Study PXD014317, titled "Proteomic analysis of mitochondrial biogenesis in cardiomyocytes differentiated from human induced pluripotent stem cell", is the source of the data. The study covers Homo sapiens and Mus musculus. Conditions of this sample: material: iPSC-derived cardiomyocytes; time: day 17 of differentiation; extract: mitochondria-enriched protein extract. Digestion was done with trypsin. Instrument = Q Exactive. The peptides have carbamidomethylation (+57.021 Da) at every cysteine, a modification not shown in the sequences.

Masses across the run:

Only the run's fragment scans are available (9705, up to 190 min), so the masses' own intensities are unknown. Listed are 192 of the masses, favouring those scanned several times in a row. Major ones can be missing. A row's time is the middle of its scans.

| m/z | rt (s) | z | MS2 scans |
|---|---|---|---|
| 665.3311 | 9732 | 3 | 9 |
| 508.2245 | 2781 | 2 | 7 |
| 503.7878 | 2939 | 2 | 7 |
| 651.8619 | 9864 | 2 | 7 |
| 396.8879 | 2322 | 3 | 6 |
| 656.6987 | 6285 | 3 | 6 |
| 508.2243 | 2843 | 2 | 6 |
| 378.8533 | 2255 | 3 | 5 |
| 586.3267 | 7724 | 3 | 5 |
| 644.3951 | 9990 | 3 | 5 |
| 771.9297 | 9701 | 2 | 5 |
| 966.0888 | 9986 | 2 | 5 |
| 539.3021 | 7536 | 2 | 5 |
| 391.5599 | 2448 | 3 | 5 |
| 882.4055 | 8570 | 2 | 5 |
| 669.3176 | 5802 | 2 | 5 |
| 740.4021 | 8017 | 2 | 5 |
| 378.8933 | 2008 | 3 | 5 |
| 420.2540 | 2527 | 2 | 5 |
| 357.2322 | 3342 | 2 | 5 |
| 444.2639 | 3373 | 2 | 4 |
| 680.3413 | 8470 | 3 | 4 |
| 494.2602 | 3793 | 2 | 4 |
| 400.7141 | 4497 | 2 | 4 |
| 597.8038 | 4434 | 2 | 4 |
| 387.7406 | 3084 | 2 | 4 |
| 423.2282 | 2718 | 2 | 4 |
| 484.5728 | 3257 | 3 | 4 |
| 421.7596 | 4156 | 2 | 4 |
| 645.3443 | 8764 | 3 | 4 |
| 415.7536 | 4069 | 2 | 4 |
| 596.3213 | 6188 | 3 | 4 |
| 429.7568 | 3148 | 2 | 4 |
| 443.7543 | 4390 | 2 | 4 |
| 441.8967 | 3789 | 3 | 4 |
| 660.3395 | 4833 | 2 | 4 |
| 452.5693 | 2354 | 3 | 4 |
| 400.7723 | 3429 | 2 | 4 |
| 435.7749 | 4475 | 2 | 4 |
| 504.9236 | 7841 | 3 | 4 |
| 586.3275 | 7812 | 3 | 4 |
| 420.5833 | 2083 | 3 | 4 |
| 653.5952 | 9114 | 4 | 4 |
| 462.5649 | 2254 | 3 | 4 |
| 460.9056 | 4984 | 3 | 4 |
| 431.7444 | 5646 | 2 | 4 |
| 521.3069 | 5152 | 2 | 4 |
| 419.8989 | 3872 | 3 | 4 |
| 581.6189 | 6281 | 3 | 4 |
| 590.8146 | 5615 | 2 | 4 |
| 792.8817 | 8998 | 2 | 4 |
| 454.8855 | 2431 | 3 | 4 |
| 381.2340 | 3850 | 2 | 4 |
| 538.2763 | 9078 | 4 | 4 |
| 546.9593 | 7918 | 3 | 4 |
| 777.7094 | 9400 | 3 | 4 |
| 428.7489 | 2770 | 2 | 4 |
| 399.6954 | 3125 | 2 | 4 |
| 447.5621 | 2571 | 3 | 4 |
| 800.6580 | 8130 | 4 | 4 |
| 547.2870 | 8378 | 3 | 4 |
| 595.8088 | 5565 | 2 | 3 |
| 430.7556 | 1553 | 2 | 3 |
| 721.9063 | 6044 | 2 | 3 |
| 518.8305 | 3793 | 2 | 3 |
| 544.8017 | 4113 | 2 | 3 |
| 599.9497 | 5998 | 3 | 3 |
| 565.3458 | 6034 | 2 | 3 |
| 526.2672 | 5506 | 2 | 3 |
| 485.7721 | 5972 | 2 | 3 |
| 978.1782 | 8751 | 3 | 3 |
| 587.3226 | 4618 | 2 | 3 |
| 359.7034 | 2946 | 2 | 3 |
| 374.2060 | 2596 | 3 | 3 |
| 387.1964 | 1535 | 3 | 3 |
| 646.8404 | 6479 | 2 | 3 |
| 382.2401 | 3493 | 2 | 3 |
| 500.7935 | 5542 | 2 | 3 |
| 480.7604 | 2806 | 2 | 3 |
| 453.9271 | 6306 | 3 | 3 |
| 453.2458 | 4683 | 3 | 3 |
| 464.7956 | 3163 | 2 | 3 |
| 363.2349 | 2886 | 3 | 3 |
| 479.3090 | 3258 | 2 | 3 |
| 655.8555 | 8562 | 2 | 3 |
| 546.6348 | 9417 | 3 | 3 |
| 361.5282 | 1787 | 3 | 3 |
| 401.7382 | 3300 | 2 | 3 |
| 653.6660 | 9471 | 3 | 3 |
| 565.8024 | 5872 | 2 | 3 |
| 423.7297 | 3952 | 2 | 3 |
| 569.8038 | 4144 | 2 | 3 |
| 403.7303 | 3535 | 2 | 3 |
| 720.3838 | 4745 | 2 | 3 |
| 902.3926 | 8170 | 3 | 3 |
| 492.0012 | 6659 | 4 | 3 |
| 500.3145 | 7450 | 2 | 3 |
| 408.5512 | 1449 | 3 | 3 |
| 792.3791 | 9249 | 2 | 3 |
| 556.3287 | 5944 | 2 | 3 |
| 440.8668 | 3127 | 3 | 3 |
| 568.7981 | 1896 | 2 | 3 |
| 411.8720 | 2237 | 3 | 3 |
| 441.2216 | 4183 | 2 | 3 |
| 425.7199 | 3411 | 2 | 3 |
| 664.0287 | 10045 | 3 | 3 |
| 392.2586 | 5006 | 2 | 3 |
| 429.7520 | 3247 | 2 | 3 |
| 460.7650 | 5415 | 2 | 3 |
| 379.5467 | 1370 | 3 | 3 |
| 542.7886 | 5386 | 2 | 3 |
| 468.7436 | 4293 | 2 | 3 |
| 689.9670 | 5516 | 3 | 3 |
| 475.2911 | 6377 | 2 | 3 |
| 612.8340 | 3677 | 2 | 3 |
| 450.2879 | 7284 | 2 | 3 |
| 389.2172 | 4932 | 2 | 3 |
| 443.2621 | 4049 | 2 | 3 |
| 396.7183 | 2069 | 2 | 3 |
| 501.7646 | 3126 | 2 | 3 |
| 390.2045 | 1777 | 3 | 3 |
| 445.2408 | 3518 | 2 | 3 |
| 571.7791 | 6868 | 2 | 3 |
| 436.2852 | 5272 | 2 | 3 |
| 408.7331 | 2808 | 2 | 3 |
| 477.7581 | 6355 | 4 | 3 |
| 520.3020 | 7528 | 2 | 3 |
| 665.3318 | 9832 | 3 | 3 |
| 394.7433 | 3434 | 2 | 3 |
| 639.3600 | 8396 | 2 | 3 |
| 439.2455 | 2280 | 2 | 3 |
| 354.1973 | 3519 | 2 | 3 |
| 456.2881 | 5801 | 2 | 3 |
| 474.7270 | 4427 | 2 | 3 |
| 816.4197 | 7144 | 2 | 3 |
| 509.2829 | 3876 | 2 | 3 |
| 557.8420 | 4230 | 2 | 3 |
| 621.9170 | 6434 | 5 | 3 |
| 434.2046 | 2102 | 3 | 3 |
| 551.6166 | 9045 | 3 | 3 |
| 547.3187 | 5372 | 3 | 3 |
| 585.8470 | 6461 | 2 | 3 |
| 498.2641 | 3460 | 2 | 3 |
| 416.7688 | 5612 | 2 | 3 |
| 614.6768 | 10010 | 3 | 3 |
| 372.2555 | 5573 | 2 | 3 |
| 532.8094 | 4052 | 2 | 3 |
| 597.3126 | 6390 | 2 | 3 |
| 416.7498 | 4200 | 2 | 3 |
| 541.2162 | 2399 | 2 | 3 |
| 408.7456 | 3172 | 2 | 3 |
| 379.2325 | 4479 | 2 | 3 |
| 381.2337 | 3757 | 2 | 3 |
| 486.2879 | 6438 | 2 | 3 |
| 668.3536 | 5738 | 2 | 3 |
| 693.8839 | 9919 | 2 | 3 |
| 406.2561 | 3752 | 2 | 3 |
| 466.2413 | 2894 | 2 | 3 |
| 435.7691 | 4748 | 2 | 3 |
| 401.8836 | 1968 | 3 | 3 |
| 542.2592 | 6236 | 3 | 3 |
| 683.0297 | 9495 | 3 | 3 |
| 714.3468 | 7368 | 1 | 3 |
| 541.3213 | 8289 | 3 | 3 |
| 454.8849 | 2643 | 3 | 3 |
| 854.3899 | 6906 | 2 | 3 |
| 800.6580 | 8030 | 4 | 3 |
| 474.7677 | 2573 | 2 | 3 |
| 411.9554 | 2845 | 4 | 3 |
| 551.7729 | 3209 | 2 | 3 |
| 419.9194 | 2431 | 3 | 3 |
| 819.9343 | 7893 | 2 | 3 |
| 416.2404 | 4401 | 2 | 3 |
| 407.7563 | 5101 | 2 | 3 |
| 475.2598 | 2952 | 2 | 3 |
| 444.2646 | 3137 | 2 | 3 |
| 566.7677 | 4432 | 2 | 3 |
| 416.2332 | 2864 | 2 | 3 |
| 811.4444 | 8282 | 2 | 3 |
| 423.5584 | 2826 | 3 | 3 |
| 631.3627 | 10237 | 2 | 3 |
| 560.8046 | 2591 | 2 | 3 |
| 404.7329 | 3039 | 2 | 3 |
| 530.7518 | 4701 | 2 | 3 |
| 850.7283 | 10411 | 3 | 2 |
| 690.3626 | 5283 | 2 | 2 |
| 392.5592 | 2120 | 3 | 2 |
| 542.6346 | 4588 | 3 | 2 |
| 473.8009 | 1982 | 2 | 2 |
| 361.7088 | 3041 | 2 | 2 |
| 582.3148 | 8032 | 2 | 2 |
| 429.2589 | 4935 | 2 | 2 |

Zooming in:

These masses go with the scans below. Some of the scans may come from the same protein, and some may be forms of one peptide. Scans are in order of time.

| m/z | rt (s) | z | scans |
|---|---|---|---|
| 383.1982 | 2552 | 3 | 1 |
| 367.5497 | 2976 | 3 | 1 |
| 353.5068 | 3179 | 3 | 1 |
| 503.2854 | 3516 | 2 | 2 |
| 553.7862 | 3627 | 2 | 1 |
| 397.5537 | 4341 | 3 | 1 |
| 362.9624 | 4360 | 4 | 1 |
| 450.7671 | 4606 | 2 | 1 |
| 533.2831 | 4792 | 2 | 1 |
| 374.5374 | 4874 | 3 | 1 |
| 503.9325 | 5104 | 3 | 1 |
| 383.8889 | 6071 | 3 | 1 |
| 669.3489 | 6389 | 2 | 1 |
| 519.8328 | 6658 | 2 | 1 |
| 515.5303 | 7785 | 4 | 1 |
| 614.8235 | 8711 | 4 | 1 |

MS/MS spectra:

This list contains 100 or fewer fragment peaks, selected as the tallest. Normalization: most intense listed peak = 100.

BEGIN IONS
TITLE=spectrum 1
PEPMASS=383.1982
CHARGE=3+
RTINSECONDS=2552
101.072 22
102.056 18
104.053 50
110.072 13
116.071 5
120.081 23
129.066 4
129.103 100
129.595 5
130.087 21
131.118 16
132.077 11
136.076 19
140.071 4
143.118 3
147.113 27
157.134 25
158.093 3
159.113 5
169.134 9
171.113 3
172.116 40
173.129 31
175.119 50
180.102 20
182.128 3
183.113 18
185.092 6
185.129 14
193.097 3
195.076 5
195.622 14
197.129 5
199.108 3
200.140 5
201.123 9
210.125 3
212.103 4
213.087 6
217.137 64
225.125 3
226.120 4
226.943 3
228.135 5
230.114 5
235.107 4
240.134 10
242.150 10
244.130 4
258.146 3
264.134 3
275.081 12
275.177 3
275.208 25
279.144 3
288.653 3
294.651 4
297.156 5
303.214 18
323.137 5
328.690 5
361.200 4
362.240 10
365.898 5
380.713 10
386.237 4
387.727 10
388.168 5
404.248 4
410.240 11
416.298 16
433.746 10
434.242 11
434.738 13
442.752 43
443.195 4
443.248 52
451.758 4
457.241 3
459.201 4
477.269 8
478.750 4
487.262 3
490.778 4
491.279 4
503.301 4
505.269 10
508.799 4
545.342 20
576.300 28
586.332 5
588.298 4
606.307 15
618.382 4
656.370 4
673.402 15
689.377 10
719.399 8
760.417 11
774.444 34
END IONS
Candidates, best first:
1) NCLALADDKK - very strong
From: Core histone macro-H2A.1 (MACROH2A1, O75367)
Fragment matches: y1 +K 147.113; y2 +K 275.208; y3++ +D 195.622; y4 +D 505.269; y5 +A 576.300; y5++ 288.653; y6 +L 689.377; y7 +A 760.417; y7++ 380.713; b2 +NC 275.081; b3 +L 388.168; b4 +A 459.201; y1-H2O 129.103; y1-NH3 130.087; y2-NH3++ 129.595; y4-H2O++ 244.130

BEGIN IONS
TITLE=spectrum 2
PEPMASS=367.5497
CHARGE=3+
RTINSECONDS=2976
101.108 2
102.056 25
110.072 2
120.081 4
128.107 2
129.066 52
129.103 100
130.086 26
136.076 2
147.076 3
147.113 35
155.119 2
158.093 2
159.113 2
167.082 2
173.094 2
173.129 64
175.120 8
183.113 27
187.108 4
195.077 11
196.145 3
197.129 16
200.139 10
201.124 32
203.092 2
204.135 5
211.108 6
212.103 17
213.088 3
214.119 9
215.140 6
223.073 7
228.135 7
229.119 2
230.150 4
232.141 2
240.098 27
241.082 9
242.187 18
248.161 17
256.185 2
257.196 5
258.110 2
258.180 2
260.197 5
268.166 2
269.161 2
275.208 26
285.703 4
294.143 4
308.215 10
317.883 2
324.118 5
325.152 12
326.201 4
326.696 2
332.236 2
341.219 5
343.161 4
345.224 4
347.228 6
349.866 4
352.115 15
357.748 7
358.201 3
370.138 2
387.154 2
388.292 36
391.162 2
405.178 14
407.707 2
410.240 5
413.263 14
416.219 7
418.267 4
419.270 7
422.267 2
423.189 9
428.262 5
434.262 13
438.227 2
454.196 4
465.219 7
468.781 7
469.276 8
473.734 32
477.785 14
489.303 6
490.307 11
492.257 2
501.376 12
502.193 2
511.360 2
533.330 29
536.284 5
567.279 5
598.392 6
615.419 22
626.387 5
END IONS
Candidates, best first:
1) EQEVNILKK - very strong
From: Myosin-9 (MYH9, P35579)
Fragment matches: y1 +K 147.113; y2 +K 275.208; y3 +L 388.292; y4 +I 501.376; y5 +N 615.419; y5++ 308.215; y6++ +V 357.748; y7++ +E 422.267; b2 +EQ 258.110; b3 +E 387.154; y1-H2O 129.103; y1-NH3 130.086; y2-H2O 257.196; y2-NH3 258.180; y5-NH3 598.392; y7-H2O++ 413.263; y8-NH3++ 477.785; b2-H2O 240.098; b2-NH3 241.082; a1 102.056; int EVN-H2O 325.152; int NIL 341.219; int EVN 343.161; immonium K 101.108

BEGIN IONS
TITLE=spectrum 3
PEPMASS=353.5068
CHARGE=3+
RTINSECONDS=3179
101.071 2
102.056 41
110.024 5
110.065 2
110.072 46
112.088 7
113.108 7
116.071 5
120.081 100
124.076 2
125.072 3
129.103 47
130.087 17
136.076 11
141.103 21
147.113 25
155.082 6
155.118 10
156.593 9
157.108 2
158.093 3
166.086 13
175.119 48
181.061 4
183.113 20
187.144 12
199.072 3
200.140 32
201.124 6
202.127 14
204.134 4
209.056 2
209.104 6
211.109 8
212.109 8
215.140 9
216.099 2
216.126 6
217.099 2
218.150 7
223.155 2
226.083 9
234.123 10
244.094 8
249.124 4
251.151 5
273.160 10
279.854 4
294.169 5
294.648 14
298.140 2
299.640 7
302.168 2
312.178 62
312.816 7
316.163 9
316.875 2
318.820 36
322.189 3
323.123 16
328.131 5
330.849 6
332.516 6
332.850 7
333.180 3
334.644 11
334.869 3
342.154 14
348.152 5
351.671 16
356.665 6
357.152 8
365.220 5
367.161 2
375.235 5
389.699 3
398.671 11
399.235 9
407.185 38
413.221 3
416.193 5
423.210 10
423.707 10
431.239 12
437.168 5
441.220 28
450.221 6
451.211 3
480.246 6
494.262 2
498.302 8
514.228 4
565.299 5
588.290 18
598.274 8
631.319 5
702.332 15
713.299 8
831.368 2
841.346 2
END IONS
Candidates, best first:
1) GVAEFNEHR - weak
2) GVAENFEHR - weak
Two adjacent residues could be the other way round.
From: Zinc finger protein 275 (ZNF275, Q9NSD4), if the peptide is right
Fragment matches for the first candidate: y1 +R 175.119; y2 +H 312.178; y2++ 156.593; y3 +E 441.220; y5 +FN 702.332; y5++ 351.671; y6 +E 831.368; y6++ 416.193; y1-H2O 157.108; y1-NH3 158.093; y2-H2O 294.169; y3-H2O 423.210; y3-H2O++ 212.109; y6-H2O++ 407.185; a2 129.103; a3 200.140; int NE-CO 216.099; int NE-H2O 226.083; int NE 244.094; immonium E 102.056; immonium H 110.072; immonium R-NH3 112.088; immonium F 120.081

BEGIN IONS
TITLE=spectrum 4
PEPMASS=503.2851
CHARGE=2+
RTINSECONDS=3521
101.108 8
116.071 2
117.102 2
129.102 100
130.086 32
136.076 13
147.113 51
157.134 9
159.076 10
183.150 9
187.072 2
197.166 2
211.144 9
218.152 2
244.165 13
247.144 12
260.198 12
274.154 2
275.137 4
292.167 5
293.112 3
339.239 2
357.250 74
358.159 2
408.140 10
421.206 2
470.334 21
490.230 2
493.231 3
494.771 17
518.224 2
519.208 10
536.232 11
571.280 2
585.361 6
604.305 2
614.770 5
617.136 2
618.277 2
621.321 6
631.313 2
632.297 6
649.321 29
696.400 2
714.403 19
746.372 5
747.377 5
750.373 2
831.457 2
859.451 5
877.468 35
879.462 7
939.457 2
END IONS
Candidates, best first:
1) KYDEIPLK - moderate
2) KYDEPILK - very weak
Two adjacent residues could be the other way round.
Fragment matches for the first candidate: y1 +K 147.113; y2 +L 260.198; y3 +P 357.250; y4 +I 470.334; y6 +DE 714.403; y7 +Y 877.468; b2 +KY 292.167; b4 +DE 536.232; b5 +I 649.321; b6 +P 746.372; b7 +L 859.451; y1-H2O 129.102; y1-NH3 130.086; y3-H2O 339.239; y6-H2O 696.400; b2-H2O 274.154; b2-NH3 275.137; b4-H2O 518.224; b4-NH3 519.208; b5-H2O 631.313; b5-NH3 632.297; a1 101.108; a5 621.321; a7 831.457; p-NH3++ 494.771; int IP-CO 183.150; int IP 211.144; int DEI 358.159; int YDE 408.140; immonium Y 136.076

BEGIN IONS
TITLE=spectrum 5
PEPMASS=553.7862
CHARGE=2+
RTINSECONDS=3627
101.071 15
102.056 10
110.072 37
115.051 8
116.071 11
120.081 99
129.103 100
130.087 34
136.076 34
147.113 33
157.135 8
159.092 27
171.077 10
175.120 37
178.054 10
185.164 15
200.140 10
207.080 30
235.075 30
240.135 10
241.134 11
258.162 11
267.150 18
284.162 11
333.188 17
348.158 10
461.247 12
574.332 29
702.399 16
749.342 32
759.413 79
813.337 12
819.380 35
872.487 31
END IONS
Candidates, best first:
1) M[Oxidation]SLGQLQSAR - very strong
From: LIM and cysteine-rich domains protein 1 (LMCD1, Q9NZU5)
Fragment matches: y1 +R 175.120; y3 +SA 333.188; y4 +Q 461.247; y5 +L 574.332; y6 +Q 702.399; y7 +G 759.413; y8 +L 872.487; b2 +M[Oxidation]S 235.075; b3 +L 348.158; b2-CH4SO 171.077; b3-CH4SO 284.162; a2 207.080; immonium Q 101.071

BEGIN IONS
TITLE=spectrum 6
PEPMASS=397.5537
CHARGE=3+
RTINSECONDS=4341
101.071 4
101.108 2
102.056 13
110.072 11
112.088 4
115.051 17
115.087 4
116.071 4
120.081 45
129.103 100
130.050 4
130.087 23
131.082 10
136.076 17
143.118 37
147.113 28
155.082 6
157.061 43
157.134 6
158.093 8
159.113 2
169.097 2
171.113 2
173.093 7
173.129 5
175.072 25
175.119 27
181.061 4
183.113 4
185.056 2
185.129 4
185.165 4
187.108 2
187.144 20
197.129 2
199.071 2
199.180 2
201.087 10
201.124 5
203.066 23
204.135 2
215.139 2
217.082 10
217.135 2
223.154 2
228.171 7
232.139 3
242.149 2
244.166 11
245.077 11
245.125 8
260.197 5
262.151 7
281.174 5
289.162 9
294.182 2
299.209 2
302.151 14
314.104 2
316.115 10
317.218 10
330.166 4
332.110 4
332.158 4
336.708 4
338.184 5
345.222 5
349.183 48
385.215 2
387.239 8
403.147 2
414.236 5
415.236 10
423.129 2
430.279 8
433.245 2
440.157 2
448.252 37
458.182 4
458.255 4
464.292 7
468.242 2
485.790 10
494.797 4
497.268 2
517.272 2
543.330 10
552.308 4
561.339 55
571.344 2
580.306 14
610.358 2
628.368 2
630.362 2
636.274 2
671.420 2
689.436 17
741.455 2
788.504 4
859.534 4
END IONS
Candidates, best first:
1) SDEAVKPFGLK - very strong
From: Fatty acid synthase (FASN, P49327)
Fragment matches: y1 +K 147.113; y2 +L 260.197; y3 +G 317.218; y3++ 159.113; y4 +F 464.292; y5 +P 561.339; y5++ 281.174; y6 +K 689.436; y6++ 345.222; y7 +V 788.504; y8 +A 859.534; y8++ 430.279; y9++ +E 494.797; y10++ +D 552.308; b2 +SD 203.066; b3 +E 332.110; b4 +A 403.147; y1-H2O 129.103; y1-NH3 130.087; y3-H2O 299.209; y6-NH3++ 336.708; y9-H2O++ 485.790; b2-H2O 185.056; a2 175.072; int PFG 302.151; int DEA 316.115; int PFGL 415.236; immonium K 101.108; immonium E 102.056; immonium F 120.081

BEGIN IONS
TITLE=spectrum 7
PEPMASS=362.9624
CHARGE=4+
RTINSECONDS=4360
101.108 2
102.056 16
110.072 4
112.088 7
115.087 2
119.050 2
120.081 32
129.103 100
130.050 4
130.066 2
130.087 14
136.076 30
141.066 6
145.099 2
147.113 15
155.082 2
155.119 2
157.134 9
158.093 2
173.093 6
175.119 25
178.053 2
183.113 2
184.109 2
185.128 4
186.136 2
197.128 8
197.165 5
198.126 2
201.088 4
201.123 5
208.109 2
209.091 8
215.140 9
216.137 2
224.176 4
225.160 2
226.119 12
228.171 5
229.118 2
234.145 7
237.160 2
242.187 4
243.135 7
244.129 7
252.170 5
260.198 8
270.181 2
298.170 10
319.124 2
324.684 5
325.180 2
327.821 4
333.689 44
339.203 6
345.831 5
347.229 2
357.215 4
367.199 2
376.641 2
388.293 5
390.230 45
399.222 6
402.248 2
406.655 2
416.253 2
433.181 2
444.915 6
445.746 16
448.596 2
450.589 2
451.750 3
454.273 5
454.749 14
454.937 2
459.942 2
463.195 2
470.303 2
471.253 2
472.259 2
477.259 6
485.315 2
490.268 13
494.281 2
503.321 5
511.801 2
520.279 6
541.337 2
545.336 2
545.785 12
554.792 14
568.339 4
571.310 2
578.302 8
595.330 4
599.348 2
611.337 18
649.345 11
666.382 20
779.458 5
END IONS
Candidates, best first:
1) VKLEAEIATYRR - very strong
From: Keratin, type I cytoskeletal 18 (KRT18, P05783) (or a close relative)
Fragment matches: y1 +R 175.119; y3 +YR 494.281; y4 +T 595.330; y4++ 298.170; y5++ +A 333.689; y6 +I 779.458; y6++ 390.230; y7++ +E 454.749; y8++ +A 490.268; y9++ +E 554.792; y10++ +L 611.337; y11+++ +K 450.589; b2 +VK 228.171; b4 +LE 470.303; b5 +A 541.337; y1-NH3 158.093; y3-NH3 477.259; y4-NH3 578.302; y5-NH3 649.345; y5-H2O++ 324.684; y5-NH3++ 325.180; y7-H2O++ 445.746; y9-H2O++ 545.785; y11-H2O++ 666.382; int AT-CO 145.099; int AT-H2O 155.082; int IA-CO 157.134; int AT 173.093; int IA 185.128; int EA 201.088; int LE-CO 215.140; int KL 242.187; int LE 243.135; immonium K 101.108; immonium E 102.056; immonium R-NH3 112.088; immonium Y 136.076

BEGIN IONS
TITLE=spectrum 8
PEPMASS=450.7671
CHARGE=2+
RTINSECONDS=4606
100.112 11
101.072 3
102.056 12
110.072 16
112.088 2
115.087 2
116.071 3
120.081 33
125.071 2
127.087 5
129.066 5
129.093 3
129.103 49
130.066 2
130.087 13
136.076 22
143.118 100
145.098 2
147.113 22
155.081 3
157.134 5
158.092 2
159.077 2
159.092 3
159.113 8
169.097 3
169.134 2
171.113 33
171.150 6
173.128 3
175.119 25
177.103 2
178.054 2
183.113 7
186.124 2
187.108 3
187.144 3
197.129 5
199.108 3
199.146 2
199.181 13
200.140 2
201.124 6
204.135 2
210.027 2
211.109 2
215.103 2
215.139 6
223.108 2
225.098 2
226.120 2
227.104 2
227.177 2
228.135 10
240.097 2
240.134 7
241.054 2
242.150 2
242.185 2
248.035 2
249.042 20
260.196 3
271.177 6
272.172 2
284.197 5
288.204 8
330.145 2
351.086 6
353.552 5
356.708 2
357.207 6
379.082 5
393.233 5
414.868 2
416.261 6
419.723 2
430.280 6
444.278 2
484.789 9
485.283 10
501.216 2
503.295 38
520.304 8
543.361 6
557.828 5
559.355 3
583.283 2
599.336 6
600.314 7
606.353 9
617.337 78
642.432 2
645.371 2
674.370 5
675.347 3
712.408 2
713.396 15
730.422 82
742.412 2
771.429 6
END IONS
Candidates, best first: unidentified

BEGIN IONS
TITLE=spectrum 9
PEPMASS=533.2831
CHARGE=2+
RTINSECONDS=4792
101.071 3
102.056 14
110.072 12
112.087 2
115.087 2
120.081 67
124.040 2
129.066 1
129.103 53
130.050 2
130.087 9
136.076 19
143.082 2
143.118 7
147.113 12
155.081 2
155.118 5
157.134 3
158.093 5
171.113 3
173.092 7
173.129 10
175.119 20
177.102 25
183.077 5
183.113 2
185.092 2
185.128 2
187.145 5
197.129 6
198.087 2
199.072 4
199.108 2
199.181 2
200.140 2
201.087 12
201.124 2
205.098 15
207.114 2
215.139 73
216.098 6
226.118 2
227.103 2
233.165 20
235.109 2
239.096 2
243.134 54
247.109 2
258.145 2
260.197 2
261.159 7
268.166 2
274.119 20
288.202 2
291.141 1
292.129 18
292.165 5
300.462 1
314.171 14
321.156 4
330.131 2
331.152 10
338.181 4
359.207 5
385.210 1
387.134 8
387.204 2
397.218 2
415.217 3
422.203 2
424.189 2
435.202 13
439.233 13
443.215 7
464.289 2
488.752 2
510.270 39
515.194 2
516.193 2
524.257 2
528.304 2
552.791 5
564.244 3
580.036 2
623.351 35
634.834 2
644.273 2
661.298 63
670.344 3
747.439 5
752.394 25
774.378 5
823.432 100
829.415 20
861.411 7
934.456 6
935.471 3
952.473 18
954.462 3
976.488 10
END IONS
Candidates, best first:
1) LEAEIATYR - very strong
From: Keratin, type I cytoskeletal 18 (KRT18, P05783) (or a close relative)
Fragment matches: y1 +R 175.119; y2 +Y 338.181; y3 +T 439.233; y4 +A 510.270; y5 +I 623.351; y6 +E 752.394; y7 +A 823.432; y8 +E 952.473; b2 +LE 243.134; b3 +A 314.171; b4 +E 443.215; y1-NH3 158.093; y2-NH3 321.156; y3-NH3 422.203; y8-H2O 934.456; a2 215.139; a4 415.217; int AT-H2O 155.081; int IA-CO 157.134; int AT 173.092; int EA-H2O 183.077; int IA 185.128; int EA 201.087; int EAE 330.131; int AEIA 385.210; immonium E 102.056; immonium R-NH3 112.087; immonium Y 136.076

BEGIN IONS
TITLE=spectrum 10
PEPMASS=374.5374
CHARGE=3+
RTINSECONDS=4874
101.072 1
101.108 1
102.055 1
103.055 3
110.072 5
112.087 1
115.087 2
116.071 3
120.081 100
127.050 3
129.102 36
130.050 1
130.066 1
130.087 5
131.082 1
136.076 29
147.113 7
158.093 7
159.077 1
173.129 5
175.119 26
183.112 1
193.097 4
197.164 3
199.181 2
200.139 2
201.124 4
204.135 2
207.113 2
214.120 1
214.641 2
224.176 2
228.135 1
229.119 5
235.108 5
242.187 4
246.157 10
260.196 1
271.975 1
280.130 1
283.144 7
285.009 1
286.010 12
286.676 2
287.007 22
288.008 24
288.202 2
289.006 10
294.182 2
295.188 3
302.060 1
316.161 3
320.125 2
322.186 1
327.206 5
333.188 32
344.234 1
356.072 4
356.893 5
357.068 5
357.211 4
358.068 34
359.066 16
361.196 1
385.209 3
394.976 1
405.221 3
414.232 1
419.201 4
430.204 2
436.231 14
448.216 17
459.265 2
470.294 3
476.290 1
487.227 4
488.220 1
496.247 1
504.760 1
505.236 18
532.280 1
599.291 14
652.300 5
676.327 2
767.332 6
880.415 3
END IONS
Candidates, best first:
1) LKIDFGDSAR - very strong
From: Guanine nucleotide-binding protein G(i) subunit alpha-1 (GNAI1, P63096)
Fragment matches: y1 +R 175.119; y2 +A 246.157; y3 +S 333.188; y4 +D 448.216; y5 +G 505.236; y6 +F 652.300; y7 +D 767.332; y8 +I 880.415; y9++ +K 504.760; b2 +LK 242.187; b4 +ID 470.294; y1-NH3 158.093; y3-NH3 316.161; y4-H2O 430.204; y5-H2O 487.227; y9-NH3++ 496.247; b2-H2O 224.176; int SA-CO 131.082; int SA 159.077; int ID-CO 201.124; int ID 229.119; int DFG 320.125; int KID 357.211; immonium K 101.108; immonium R-NH3 112.087; immonium F 120.081

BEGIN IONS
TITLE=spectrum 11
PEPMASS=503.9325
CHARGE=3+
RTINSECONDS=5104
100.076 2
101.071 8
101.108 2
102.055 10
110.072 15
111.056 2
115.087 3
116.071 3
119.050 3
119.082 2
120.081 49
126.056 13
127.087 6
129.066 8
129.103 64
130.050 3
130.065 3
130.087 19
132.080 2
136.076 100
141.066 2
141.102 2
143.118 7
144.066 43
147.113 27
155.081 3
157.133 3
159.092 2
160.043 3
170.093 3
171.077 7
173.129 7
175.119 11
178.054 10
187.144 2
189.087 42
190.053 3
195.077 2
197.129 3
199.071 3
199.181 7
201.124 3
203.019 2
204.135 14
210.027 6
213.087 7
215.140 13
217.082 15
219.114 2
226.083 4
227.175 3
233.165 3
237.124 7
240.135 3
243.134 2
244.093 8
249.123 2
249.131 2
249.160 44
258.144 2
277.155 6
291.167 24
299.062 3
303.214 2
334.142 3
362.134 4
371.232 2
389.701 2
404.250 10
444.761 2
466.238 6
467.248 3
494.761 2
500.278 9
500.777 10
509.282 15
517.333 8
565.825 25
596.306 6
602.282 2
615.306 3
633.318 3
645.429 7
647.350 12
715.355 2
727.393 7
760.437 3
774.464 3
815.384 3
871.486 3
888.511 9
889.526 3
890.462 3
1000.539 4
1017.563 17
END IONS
Candidates, best first:
1) DTYIENEKLISGK - very strong
From: Dolichyl-diphosphooligosaccharide--protein glycosyltransferase subunit 1 (RPN1, P04843)
Fragment matches: y1 +K 147.113; y2 +G 204.135; y3 +S 291.167; y4 +I 404.250; y5 +L 517.333; y6 +K 645.429; y7 +E 774.464; y8 +N 888.511; y8++ 444.761; y9 +E 1017.563; y9++ 509.282; y10++ +I 565.825; y11++ +Y 647.350; b2 +DT 217.082; y1-H2O 129.103; y1-NH3 130.087; y8-NH3 871.486; y9-NH3 1000.539; y9-H2O++ 500.278; y9-NH3++ 500.777; b2-H2O 199.071; b3-H2O 362.134; a2 189.087; int IS-CO 173.129; int LI-CO 199.181; int IS 201.124; int IE-CO 215.140; int EN-H2O 226.083; int LI 227.175; int EK-H2O 240.135; int IE 243.134; int EN 244.093; int YI-CO 249.160; int EK 258.144; int YI 277.155; int EKL 371.232; immonium K 101.108; immonium E 102.055; immonium Y 136.076

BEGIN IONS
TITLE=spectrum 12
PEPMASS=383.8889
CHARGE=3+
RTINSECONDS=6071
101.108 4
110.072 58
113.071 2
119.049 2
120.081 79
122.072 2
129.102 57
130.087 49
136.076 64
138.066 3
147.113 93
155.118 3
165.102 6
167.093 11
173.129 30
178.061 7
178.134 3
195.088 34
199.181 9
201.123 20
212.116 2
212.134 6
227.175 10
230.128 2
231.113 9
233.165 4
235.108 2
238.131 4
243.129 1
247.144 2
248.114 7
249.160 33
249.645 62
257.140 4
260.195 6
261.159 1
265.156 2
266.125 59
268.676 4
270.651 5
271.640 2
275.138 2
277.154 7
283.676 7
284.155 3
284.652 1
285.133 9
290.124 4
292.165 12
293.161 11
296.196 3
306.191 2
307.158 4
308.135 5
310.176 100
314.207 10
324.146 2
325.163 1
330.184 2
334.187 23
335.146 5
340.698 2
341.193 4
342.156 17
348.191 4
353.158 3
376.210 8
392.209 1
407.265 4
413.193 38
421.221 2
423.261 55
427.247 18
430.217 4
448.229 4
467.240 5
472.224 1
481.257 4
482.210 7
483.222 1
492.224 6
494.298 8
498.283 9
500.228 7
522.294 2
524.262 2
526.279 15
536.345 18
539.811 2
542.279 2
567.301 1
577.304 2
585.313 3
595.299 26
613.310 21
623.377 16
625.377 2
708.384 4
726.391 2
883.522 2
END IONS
Candidates, best first:
1) ATVSAPSLLYK - very strong
From: Activating signal cointegrator 1 complex subunit 1 (Ascc1, Q9D8Z1, Mus musculus)
Fragment matches: y1 +K 147.113; y2 +Y 310.176; y3 +L 423.261; y3++ 212.134; y4 +L 536.345; y4++ 268.676; y5 +S 623.377; y10++ 539.811; y1-H2O 129.102; y1-NH3 130.087; y2-H2O 292.165; int SLL-H2O 296.196; int SLL 314.207; immonium K 101.108; immonium Y 136.076

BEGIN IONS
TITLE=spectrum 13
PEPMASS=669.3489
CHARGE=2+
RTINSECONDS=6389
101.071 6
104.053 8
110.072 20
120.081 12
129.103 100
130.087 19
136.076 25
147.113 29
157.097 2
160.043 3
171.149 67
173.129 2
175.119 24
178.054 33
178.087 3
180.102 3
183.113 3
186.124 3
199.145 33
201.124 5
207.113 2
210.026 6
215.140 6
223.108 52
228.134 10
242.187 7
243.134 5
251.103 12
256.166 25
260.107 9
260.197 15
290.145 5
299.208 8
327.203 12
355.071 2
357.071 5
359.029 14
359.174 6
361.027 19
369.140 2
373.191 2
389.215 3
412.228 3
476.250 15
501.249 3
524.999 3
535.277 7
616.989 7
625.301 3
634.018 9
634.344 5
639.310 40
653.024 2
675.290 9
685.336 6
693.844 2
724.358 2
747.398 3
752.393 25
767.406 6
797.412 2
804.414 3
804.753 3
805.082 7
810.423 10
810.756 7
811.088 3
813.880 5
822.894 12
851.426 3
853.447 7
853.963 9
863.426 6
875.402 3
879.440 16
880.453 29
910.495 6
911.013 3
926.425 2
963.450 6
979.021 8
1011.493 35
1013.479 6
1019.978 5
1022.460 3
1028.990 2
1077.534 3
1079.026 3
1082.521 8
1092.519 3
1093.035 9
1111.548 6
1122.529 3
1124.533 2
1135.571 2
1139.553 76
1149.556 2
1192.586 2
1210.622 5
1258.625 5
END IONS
Candidates, best first:
1) VVGAMQLYSVDR - very strong
From: Clathrin heavy chain 1 (CLTC, Q00610) (or a close relative)
Fragment matches: y1 +R 175.119; y2 +D 290.145; y3 +V 389.215; y4 +S 476.250; y5 +Y 639.310; y6 +L 752.393; y7 +Q 880.453; y8 +M 1011.493; y10 +GA 1139.553; b2 +VV 199.145; b3 +G 256.166; b4 +A 327.203; y7-NH3 863.426; y10-NH3 1122.529; a2 171.149; a4 299.208; int VGA 228.134; int GAM 260.107; int VGAM 359.174; int MQL 373.191; immonium Q 101.071; immonium M 104.053; immonium Y 136.076

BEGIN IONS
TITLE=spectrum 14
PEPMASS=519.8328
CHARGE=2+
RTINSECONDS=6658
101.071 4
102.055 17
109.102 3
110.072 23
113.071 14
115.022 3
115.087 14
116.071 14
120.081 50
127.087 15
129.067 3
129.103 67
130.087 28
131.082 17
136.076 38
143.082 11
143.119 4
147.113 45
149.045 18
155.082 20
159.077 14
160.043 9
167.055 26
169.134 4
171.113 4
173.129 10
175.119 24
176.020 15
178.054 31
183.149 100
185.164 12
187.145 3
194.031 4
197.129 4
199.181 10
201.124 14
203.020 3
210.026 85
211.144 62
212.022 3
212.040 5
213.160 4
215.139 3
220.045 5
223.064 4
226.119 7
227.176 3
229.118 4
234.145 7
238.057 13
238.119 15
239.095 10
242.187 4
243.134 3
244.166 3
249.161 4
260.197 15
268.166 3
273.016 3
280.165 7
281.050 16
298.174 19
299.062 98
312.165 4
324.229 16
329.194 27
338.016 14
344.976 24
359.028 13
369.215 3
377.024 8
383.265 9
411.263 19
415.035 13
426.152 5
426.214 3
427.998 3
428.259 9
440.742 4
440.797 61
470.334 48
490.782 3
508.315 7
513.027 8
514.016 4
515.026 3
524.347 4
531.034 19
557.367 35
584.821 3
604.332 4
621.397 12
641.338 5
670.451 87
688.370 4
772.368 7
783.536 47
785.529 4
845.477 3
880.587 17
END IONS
Candidates, best first:
1) GTPLISPLIK - very strong
From: Fatty acid synthase (FASN, P49327)
Fragment matches: y1 +K 147.113; y2 +I 260.197; y4 +PL 470.334; y5 +S 557.367; y6 +I 670.451; y7 +L 783.536; y8 +P 880.587; y8++ 440.797; b2 +GT 159.077; b4 +PL 369.215; y1-H2O 129.103; y1-NH3 130.087; y2-H2O 242.187; y7-H2O++ 383.265; b3-H2O 238.119; a2 131.082; int ISP-H2O 280.165; int ISP 298.174; int PLI 324.229; int PLIS 411.263; int PLISP 508.315; int PLISPL 621.397

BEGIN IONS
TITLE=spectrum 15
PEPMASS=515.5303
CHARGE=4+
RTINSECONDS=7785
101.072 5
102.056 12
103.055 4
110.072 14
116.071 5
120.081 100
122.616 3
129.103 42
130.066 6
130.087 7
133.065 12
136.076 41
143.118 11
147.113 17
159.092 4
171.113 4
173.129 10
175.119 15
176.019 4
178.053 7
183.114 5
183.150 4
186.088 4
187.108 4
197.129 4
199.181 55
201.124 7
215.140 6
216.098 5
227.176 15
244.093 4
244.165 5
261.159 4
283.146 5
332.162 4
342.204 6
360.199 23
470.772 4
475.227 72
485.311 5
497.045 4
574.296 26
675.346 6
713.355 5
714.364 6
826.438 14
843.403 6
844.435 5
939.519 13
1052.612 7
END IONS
Candidates, best first:
1) IIEDLRAQIFANTVDNAR - strong
From: Keratin, type I cytoskeletal 18 (KRT18, P05783) (or a close relative)
Fragment matches: y1 +R 175.119; y3 +NA 360.199; y4 +D 475.227; y5 +V 574.296; y6 +T 675.346; b2 +II 227.176; b8 939.519; b9 +I 1052.612; y8-NH3 843.403; a2 199.181; int TV-CO 173.129; int TV-H2O 183.114; int AN 186.088; int TV 201.124; int NT 216.098; int IF 261.159; immonium Q 101.072; immonium E 102.056; immonium F 120.081

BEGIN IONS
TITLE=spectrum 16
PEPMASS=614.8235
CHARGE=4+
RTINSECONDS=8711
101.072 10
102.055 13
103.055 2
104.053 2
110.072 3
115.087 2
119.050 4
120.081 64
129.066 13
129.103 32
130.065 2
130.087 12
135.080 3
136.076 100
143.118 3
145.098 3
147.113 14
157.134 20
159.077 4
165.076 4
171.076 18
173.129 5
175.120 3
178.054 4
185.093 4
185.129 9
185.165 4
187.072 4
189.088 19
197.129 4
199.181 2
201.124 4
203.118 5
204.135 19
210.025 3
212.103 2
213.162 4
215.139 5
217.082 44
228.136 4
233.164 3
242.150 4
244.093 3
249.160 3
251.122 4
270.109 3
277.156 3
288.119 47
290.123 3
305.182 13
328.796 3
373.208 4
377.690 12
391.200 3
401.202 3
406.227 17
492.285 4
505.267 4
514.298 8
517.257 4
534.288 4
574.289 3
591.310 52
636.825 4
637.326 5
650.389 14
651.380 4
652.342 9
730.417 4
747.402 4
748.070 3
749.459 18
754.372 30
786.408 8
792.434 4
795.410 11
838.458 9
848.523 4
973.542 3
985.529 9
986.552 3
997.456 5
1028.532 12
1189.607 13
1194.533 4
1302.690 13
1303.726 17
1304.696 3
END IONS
Candidates, best first:
1) TDAISEEKLREIFGLYGQTTGK - very strong
From: Small COPII coat GTPase SAR1A (SAR1A, Q9NR31)
Fragment matches: y1 +K 147.113; y2 +G 204.135; y3 +T 305.182; y4 +T 406.227; y5 +Q 534.288; y6 +G 591.310; y7 +Y 754.372; y7++ 377.690; y18++ 1028.532; y20+++ +AI 747.402; b2 +TD 217.082; b3 +A 288.119; b4 +I 401.202; b11++ 636.825; b14++ +IFG 795.410; y1-H2O 129.103; y1-NH3 130.087; y5-NH3 517.257; y6-NH3 574.289; b3-H2O 270.109; b14-H2O++ 786.408; a2 189.088; a4 373.208; int AI-CO 157.134; int TG 159.077; int IS-CO 173.129; int AI 185.129; int DA 187.072; int IS 201.124; int LY-CO 249.160; int LY 277.156; int GLYG 391.200; immonium Q 101.072; immonium E 102.055; immonium F 120.081; immonium Y 136.076; b11++ iso1 637.326

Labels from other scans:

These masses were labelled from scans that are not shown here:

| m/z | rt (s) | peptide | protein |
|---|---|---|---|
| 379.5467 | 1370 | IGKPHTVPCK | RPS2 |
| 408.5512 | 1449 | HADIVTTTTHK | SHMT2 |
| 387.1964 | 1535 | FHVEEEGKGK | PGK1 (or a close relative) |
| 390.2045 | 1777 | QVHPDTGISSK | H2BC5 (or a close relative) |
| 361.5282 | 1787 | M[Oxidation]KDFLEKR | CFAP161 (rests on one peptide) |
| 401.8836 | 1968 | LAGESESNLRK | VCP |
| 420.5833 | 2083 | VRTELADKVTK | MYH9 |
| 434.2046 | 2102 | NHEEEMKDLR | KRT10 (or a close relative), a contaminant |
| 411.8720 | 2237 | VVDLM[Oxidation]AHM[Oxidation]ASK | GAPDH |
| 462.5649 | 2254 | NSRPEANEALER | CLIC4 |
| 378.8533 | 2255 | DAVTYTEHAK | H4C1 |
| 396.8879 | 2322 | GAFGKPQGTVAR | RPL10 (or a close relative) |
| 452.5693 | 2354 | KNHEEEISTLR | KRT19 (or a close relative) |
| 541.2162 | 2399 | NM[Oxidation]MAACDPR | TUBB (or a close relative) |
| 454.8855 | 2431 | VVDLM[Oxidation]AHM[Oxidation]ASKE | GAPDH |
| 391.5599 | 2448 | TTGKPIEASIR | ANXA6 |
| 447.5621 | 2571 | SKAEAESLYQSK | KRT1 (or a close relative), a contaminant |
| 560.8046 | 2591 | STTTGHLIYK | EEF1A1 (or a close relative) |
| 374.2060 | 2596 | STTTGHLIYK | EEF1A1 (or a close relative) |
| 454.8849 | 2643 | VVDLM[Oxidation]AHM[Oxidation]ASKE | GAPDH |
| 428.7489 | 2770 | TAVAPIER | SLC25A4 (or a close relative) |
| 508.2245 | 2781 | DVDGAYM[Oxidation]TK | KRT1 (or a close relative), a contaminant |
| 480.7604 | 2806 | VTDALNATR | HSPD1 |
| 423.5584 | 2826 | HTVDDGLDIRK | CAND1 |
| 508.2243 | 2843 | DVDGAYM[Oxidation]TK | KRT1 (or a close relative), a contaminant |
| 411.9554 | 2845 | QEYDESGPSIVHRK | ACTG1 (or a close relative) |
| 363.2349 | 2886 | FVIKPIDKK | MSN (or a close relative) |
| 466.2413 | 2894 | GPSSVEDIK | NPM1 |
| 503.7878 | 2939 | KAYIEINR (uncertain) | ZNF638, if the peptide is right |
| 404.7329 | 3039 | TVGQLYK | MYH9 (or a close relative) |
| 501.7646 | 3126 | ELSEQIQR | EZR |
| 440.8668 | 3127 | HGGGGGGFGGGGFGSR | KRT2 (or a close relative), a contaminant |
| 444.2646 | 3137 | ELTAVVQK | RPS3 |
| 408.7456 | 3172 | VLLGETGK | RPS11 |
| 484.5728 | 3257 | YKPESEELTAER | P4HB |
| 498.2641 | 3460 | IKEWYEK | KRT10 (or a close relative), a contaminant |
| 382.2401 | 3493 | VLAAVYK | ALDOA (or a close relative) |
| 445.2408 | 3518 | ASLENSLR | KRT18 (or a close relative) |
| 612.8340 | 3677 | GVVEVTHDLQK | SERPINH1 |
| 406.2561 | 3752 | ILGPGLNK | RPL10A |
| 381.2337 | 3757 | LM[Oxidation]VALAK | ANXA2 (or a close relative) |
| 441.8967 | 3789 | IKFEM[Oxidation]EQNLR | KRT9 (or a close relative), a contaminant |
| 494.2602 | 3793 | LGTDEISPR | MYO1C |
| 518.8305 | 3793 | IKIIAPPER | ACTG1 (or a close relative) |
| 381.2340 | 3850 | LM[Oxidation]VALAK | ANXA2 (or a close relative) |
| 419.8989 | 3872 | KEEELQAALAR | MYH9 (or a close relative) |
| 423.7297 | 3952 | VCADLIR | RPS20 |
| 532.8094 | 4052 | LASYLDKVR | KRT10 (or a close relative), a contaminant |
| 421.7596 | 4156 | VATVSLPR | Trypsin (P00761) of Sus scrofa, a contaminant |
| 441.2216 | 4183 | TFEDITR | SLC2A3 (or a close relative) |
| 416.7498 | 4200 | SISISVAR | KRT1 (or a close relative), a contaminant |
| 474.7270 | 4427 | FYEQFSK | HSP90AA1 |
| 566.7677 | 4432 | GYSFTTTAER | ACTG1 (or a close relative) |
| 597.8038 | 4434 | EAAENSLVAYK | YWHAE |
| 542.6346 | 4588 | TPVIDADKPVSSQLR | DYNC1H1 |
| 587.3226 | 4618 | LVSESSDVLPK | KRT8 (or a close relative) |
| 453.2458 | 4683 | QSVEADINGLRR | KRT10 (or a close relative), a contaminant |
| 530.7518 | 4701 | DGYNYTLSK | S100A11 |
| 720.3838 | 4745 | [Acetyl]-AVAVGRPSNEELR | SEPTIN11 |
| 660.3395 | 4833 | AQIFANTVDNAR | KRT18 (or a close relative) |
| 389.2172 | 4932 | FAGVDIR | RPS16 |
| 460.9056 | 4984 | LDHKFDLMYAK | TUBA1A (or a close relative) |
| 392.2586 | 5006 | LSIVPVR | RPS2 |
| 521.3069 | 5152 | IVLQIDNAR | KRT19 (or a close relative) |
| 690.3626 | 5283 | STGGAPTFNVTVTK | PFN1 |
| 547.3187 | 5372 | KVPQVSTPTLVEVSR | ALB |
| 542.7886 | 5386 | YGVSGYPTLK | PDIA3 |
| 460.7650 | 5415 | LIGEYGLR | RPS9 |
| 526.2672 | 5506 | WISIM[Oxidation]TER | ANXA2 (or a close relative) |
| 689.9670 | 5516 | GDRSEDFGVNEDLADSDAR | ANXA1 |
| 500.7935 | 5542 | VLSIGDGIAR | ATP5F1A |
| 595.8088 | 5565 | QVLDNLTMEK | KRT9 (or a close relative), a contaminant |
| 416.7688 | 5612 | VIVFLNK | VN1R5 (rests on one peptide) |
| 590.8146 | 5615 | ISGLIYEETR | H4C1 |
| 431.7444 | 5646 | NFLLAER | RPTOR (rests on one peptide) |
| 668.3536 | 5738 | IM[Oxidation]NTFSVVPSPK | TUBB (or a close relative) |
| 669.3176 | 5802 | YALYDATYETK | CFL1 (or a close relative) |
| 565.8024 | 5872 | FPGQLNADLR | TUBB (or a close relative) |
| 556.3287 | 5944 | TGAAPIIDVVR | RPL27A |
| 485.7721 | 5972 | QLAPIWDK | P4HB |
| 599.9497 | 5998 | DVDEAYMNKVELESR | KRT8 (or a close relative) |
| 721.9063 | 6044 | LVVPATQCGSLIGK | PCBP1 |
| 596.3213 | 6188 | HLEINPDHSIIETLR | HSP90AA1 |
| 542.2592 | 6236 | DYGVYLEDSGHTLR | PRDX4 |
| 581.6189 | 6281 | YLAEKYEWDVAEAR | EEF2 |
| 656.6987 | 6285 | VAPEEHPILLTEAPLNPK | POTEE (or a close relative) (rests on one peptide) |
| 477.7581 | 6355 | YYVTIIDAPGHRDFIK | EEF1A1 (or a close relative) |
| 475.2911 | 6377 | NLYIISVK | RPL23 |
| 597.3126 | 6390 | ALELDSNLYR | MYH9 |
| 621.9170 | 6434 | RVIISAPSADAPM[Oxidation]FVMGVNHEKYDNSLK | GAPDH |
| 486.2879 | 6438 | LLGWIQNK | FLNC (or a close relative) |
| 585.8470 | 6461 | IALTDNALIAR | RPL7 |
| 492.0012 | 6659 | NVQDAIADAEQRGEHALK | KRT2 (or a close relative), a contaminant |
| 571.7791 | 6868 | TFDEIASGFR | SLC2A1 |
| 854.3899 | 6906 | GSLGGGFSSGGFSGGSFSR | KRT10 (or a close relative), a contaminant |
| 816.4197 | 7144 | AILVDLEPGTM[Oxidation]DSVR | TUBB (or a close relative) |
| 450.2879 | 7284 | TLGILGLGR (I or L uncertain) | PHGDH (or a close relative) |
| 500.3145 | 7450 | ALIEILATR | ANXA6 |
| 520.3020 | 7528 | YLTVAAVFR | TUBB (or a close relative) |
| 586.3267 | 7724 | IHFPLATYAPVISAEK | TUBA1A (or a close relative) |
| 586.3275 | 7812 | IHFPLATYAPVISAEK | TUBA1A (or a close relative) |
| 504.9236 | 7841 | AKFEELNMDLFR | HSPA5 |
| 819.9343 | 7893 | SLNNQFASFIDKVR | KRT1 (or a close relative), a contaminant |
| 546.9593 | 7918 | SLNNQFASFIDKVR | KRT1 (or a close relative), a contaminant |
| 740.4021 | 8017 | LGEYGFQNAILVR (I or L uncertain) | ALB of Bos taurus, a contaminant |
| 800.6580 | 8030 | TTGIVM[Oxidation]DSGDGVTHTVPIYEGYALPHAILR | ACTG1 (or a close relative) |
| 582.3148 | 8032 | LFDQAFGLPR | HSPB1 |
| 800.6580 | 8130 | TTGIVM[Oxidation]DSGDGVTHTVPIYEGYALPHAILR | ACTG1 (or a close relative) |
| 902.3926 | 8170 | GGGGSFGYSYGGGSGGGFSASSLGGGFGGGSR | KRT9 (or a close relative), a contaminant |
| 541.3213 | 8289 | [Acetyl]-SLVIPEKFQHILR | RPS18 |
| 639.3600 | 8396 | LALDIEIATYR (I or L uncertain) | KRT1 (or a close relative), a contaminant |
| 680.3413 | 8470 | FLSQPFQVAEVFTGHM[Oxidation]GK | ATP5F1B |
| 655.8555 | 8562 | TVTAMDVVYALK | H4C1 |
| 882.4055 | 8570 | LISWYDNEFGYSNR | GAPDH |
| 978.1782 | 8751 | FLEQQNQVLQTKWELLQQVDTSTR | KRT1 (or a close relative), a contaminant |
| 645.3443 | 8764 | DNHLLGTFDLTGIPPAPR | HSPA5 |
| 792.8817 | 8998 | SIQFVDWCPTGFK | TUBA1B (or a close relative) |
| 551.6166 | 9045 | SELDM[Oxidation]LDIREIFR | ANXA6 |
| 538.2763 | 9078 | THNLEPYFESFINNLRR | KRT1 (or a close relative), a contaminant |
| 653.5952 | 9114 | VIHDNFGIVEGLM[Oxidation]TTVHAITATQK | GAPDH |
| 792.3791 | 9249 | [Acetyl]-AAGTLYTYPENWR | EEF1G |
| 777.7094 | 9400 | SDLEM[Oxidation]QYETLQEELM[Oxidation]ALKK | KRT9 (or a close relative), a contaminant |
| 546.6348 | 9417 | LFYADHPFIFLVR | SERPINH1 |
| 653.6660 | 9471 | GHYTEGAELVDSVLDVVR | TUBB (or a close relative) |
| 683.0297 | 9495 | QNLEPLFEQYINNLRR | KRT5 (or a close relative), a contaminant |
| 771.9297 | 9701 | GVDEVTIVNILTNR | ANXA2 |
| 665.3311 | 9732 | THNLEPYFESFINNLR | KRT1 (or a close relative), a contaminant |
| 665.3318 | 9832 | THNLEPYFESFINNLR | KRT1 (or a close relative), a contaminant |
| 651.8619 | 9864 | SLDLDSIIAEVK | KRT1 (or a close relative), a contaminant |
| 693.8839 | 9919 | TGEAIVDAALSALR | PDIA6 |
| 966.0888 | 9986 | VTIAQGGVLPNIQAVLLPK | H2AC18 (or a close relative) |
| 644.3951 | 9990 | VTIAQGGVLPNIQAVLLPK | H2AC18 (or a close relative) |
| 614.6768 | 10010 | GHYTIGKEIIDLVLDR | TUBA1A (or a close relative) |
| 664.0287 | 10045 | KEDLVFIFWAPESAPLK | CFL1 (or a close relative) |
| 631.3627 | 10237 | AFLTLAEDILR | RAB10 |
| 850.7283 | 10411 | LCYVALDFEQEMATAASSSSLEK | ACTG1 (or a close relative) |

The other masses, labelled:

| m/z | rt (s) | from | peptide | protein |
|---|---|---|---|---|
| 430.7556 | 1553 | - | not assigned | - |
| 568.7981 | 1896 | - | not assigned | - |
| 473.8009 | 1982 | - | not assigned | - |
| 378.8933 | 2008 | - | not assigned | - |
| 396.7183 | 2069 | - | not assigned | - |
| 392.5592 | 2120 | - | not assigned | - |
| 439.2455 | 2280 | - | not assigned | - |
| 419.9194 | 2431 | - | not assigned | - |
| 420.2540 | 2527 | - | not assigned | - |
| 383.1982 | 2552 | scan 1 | NCLALADDKK | MACROH2A1 |
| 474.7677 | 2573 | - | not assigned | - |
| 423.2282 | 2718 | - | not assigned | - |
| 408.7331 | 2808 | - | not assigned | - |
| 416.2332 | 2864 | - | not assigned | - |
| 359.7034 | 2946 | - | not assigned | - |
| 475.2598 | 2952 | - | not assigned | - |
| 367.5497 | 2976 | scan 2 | EQEVNILKK | MYH9 |
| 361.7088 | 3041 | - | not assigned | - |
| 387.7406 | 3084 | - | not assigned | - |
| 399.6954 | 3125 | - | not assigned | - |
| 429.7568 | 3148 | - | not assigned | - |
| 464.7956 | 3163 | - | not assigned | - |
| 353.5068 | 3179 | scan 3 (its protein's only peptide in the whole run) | GVAEFNEHR (uncertain) | ZNF275, if the peptide is right (rests on one peptide) |
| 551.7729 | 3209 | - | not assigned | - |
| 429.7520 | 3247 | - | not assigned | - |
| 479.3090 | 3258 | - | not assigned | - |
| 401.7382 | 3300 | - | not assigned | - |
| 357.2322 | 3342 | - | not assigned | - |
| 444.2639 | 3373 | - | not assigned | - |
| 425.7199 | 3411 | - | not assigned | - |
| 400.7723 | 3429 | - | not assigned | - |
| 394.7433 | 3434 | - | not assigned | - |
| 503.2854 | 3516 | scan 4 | KYDEIPLK (uncertain) | - |
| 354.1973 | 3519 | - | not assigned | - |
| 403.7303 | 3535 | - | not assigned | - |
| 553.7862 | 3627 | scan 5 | M[Oxidation]SLGQLQSAR | LMCD1 |
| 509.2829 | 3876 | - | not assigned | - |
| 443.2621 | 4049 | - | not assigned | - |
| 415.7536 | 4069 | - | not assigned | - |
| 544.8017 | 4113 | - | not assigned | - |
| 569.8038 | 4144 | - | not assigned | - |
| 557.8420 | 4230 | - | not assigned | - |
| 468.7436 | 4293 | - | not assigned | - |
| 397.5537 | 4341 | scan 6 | SDEAVKPFGLK | FASN |
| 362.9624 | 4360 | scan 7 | VKLEAEIATYRR | KRT18 (or a close relative) |
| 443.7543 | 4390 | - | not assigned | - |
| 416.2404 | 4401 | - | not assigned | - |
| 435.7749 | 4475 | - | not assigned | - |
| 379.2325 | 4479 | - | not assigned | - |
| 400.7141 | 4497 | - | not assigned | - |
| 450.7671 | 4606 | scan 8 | not assigned | - |
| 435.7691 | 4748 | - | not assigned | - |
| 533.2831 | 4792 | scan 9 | LEAEIATYR | KRT18 (or a close relative) |
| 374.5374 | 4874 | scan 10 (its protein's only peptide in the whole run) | LKIDFGDSAR | GNAI1 (rests on one peptide) |
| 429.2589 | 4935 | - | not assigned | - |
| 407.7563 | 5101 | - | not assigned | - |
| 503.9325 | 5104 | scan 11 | DTYIENEKLISGK | RPN1 |
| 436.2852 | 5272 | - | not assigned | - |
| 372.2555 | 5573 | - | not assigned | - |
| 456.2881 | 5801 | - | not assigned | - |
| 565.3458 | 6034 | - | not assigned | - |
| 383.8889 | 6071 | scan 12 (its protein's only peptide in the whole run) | ATVSAPSLLYK | Ascc1 (rests on one peptide) |
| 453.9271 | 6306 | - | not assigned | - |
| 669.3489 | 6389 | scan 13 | VVGAMQLYSVDR | CLTC (or a close relative) |
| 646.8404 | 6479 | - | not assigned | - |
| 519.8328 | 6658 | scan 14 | GTPLISPLIK | FASN |
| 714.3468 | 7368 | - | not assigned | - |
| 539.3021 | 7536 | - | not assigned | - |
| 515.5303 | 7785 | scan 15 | IIEDLRAQIFANTVDNAR | KRT18 (or a close relative) |
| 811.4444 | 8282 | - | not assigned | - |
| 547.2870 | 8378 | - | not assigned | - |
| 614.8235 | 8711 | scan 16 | TDAISEEKLREIFGLYGQTTGK | SAR1A |

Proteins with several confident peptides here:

- Scans 6 and 14: 2 peptides of Fatty acid synthase (FASN, P49327). These scans cover residues 523-533 and 826-835 of its 2511 residues.
- Scans 7, 9 and 15: 3 peptides of Keratin, type I cytoskeletal 18 (KRT18, P05783). These scans cover residues 132-149 and 371-382 of its 430 residues.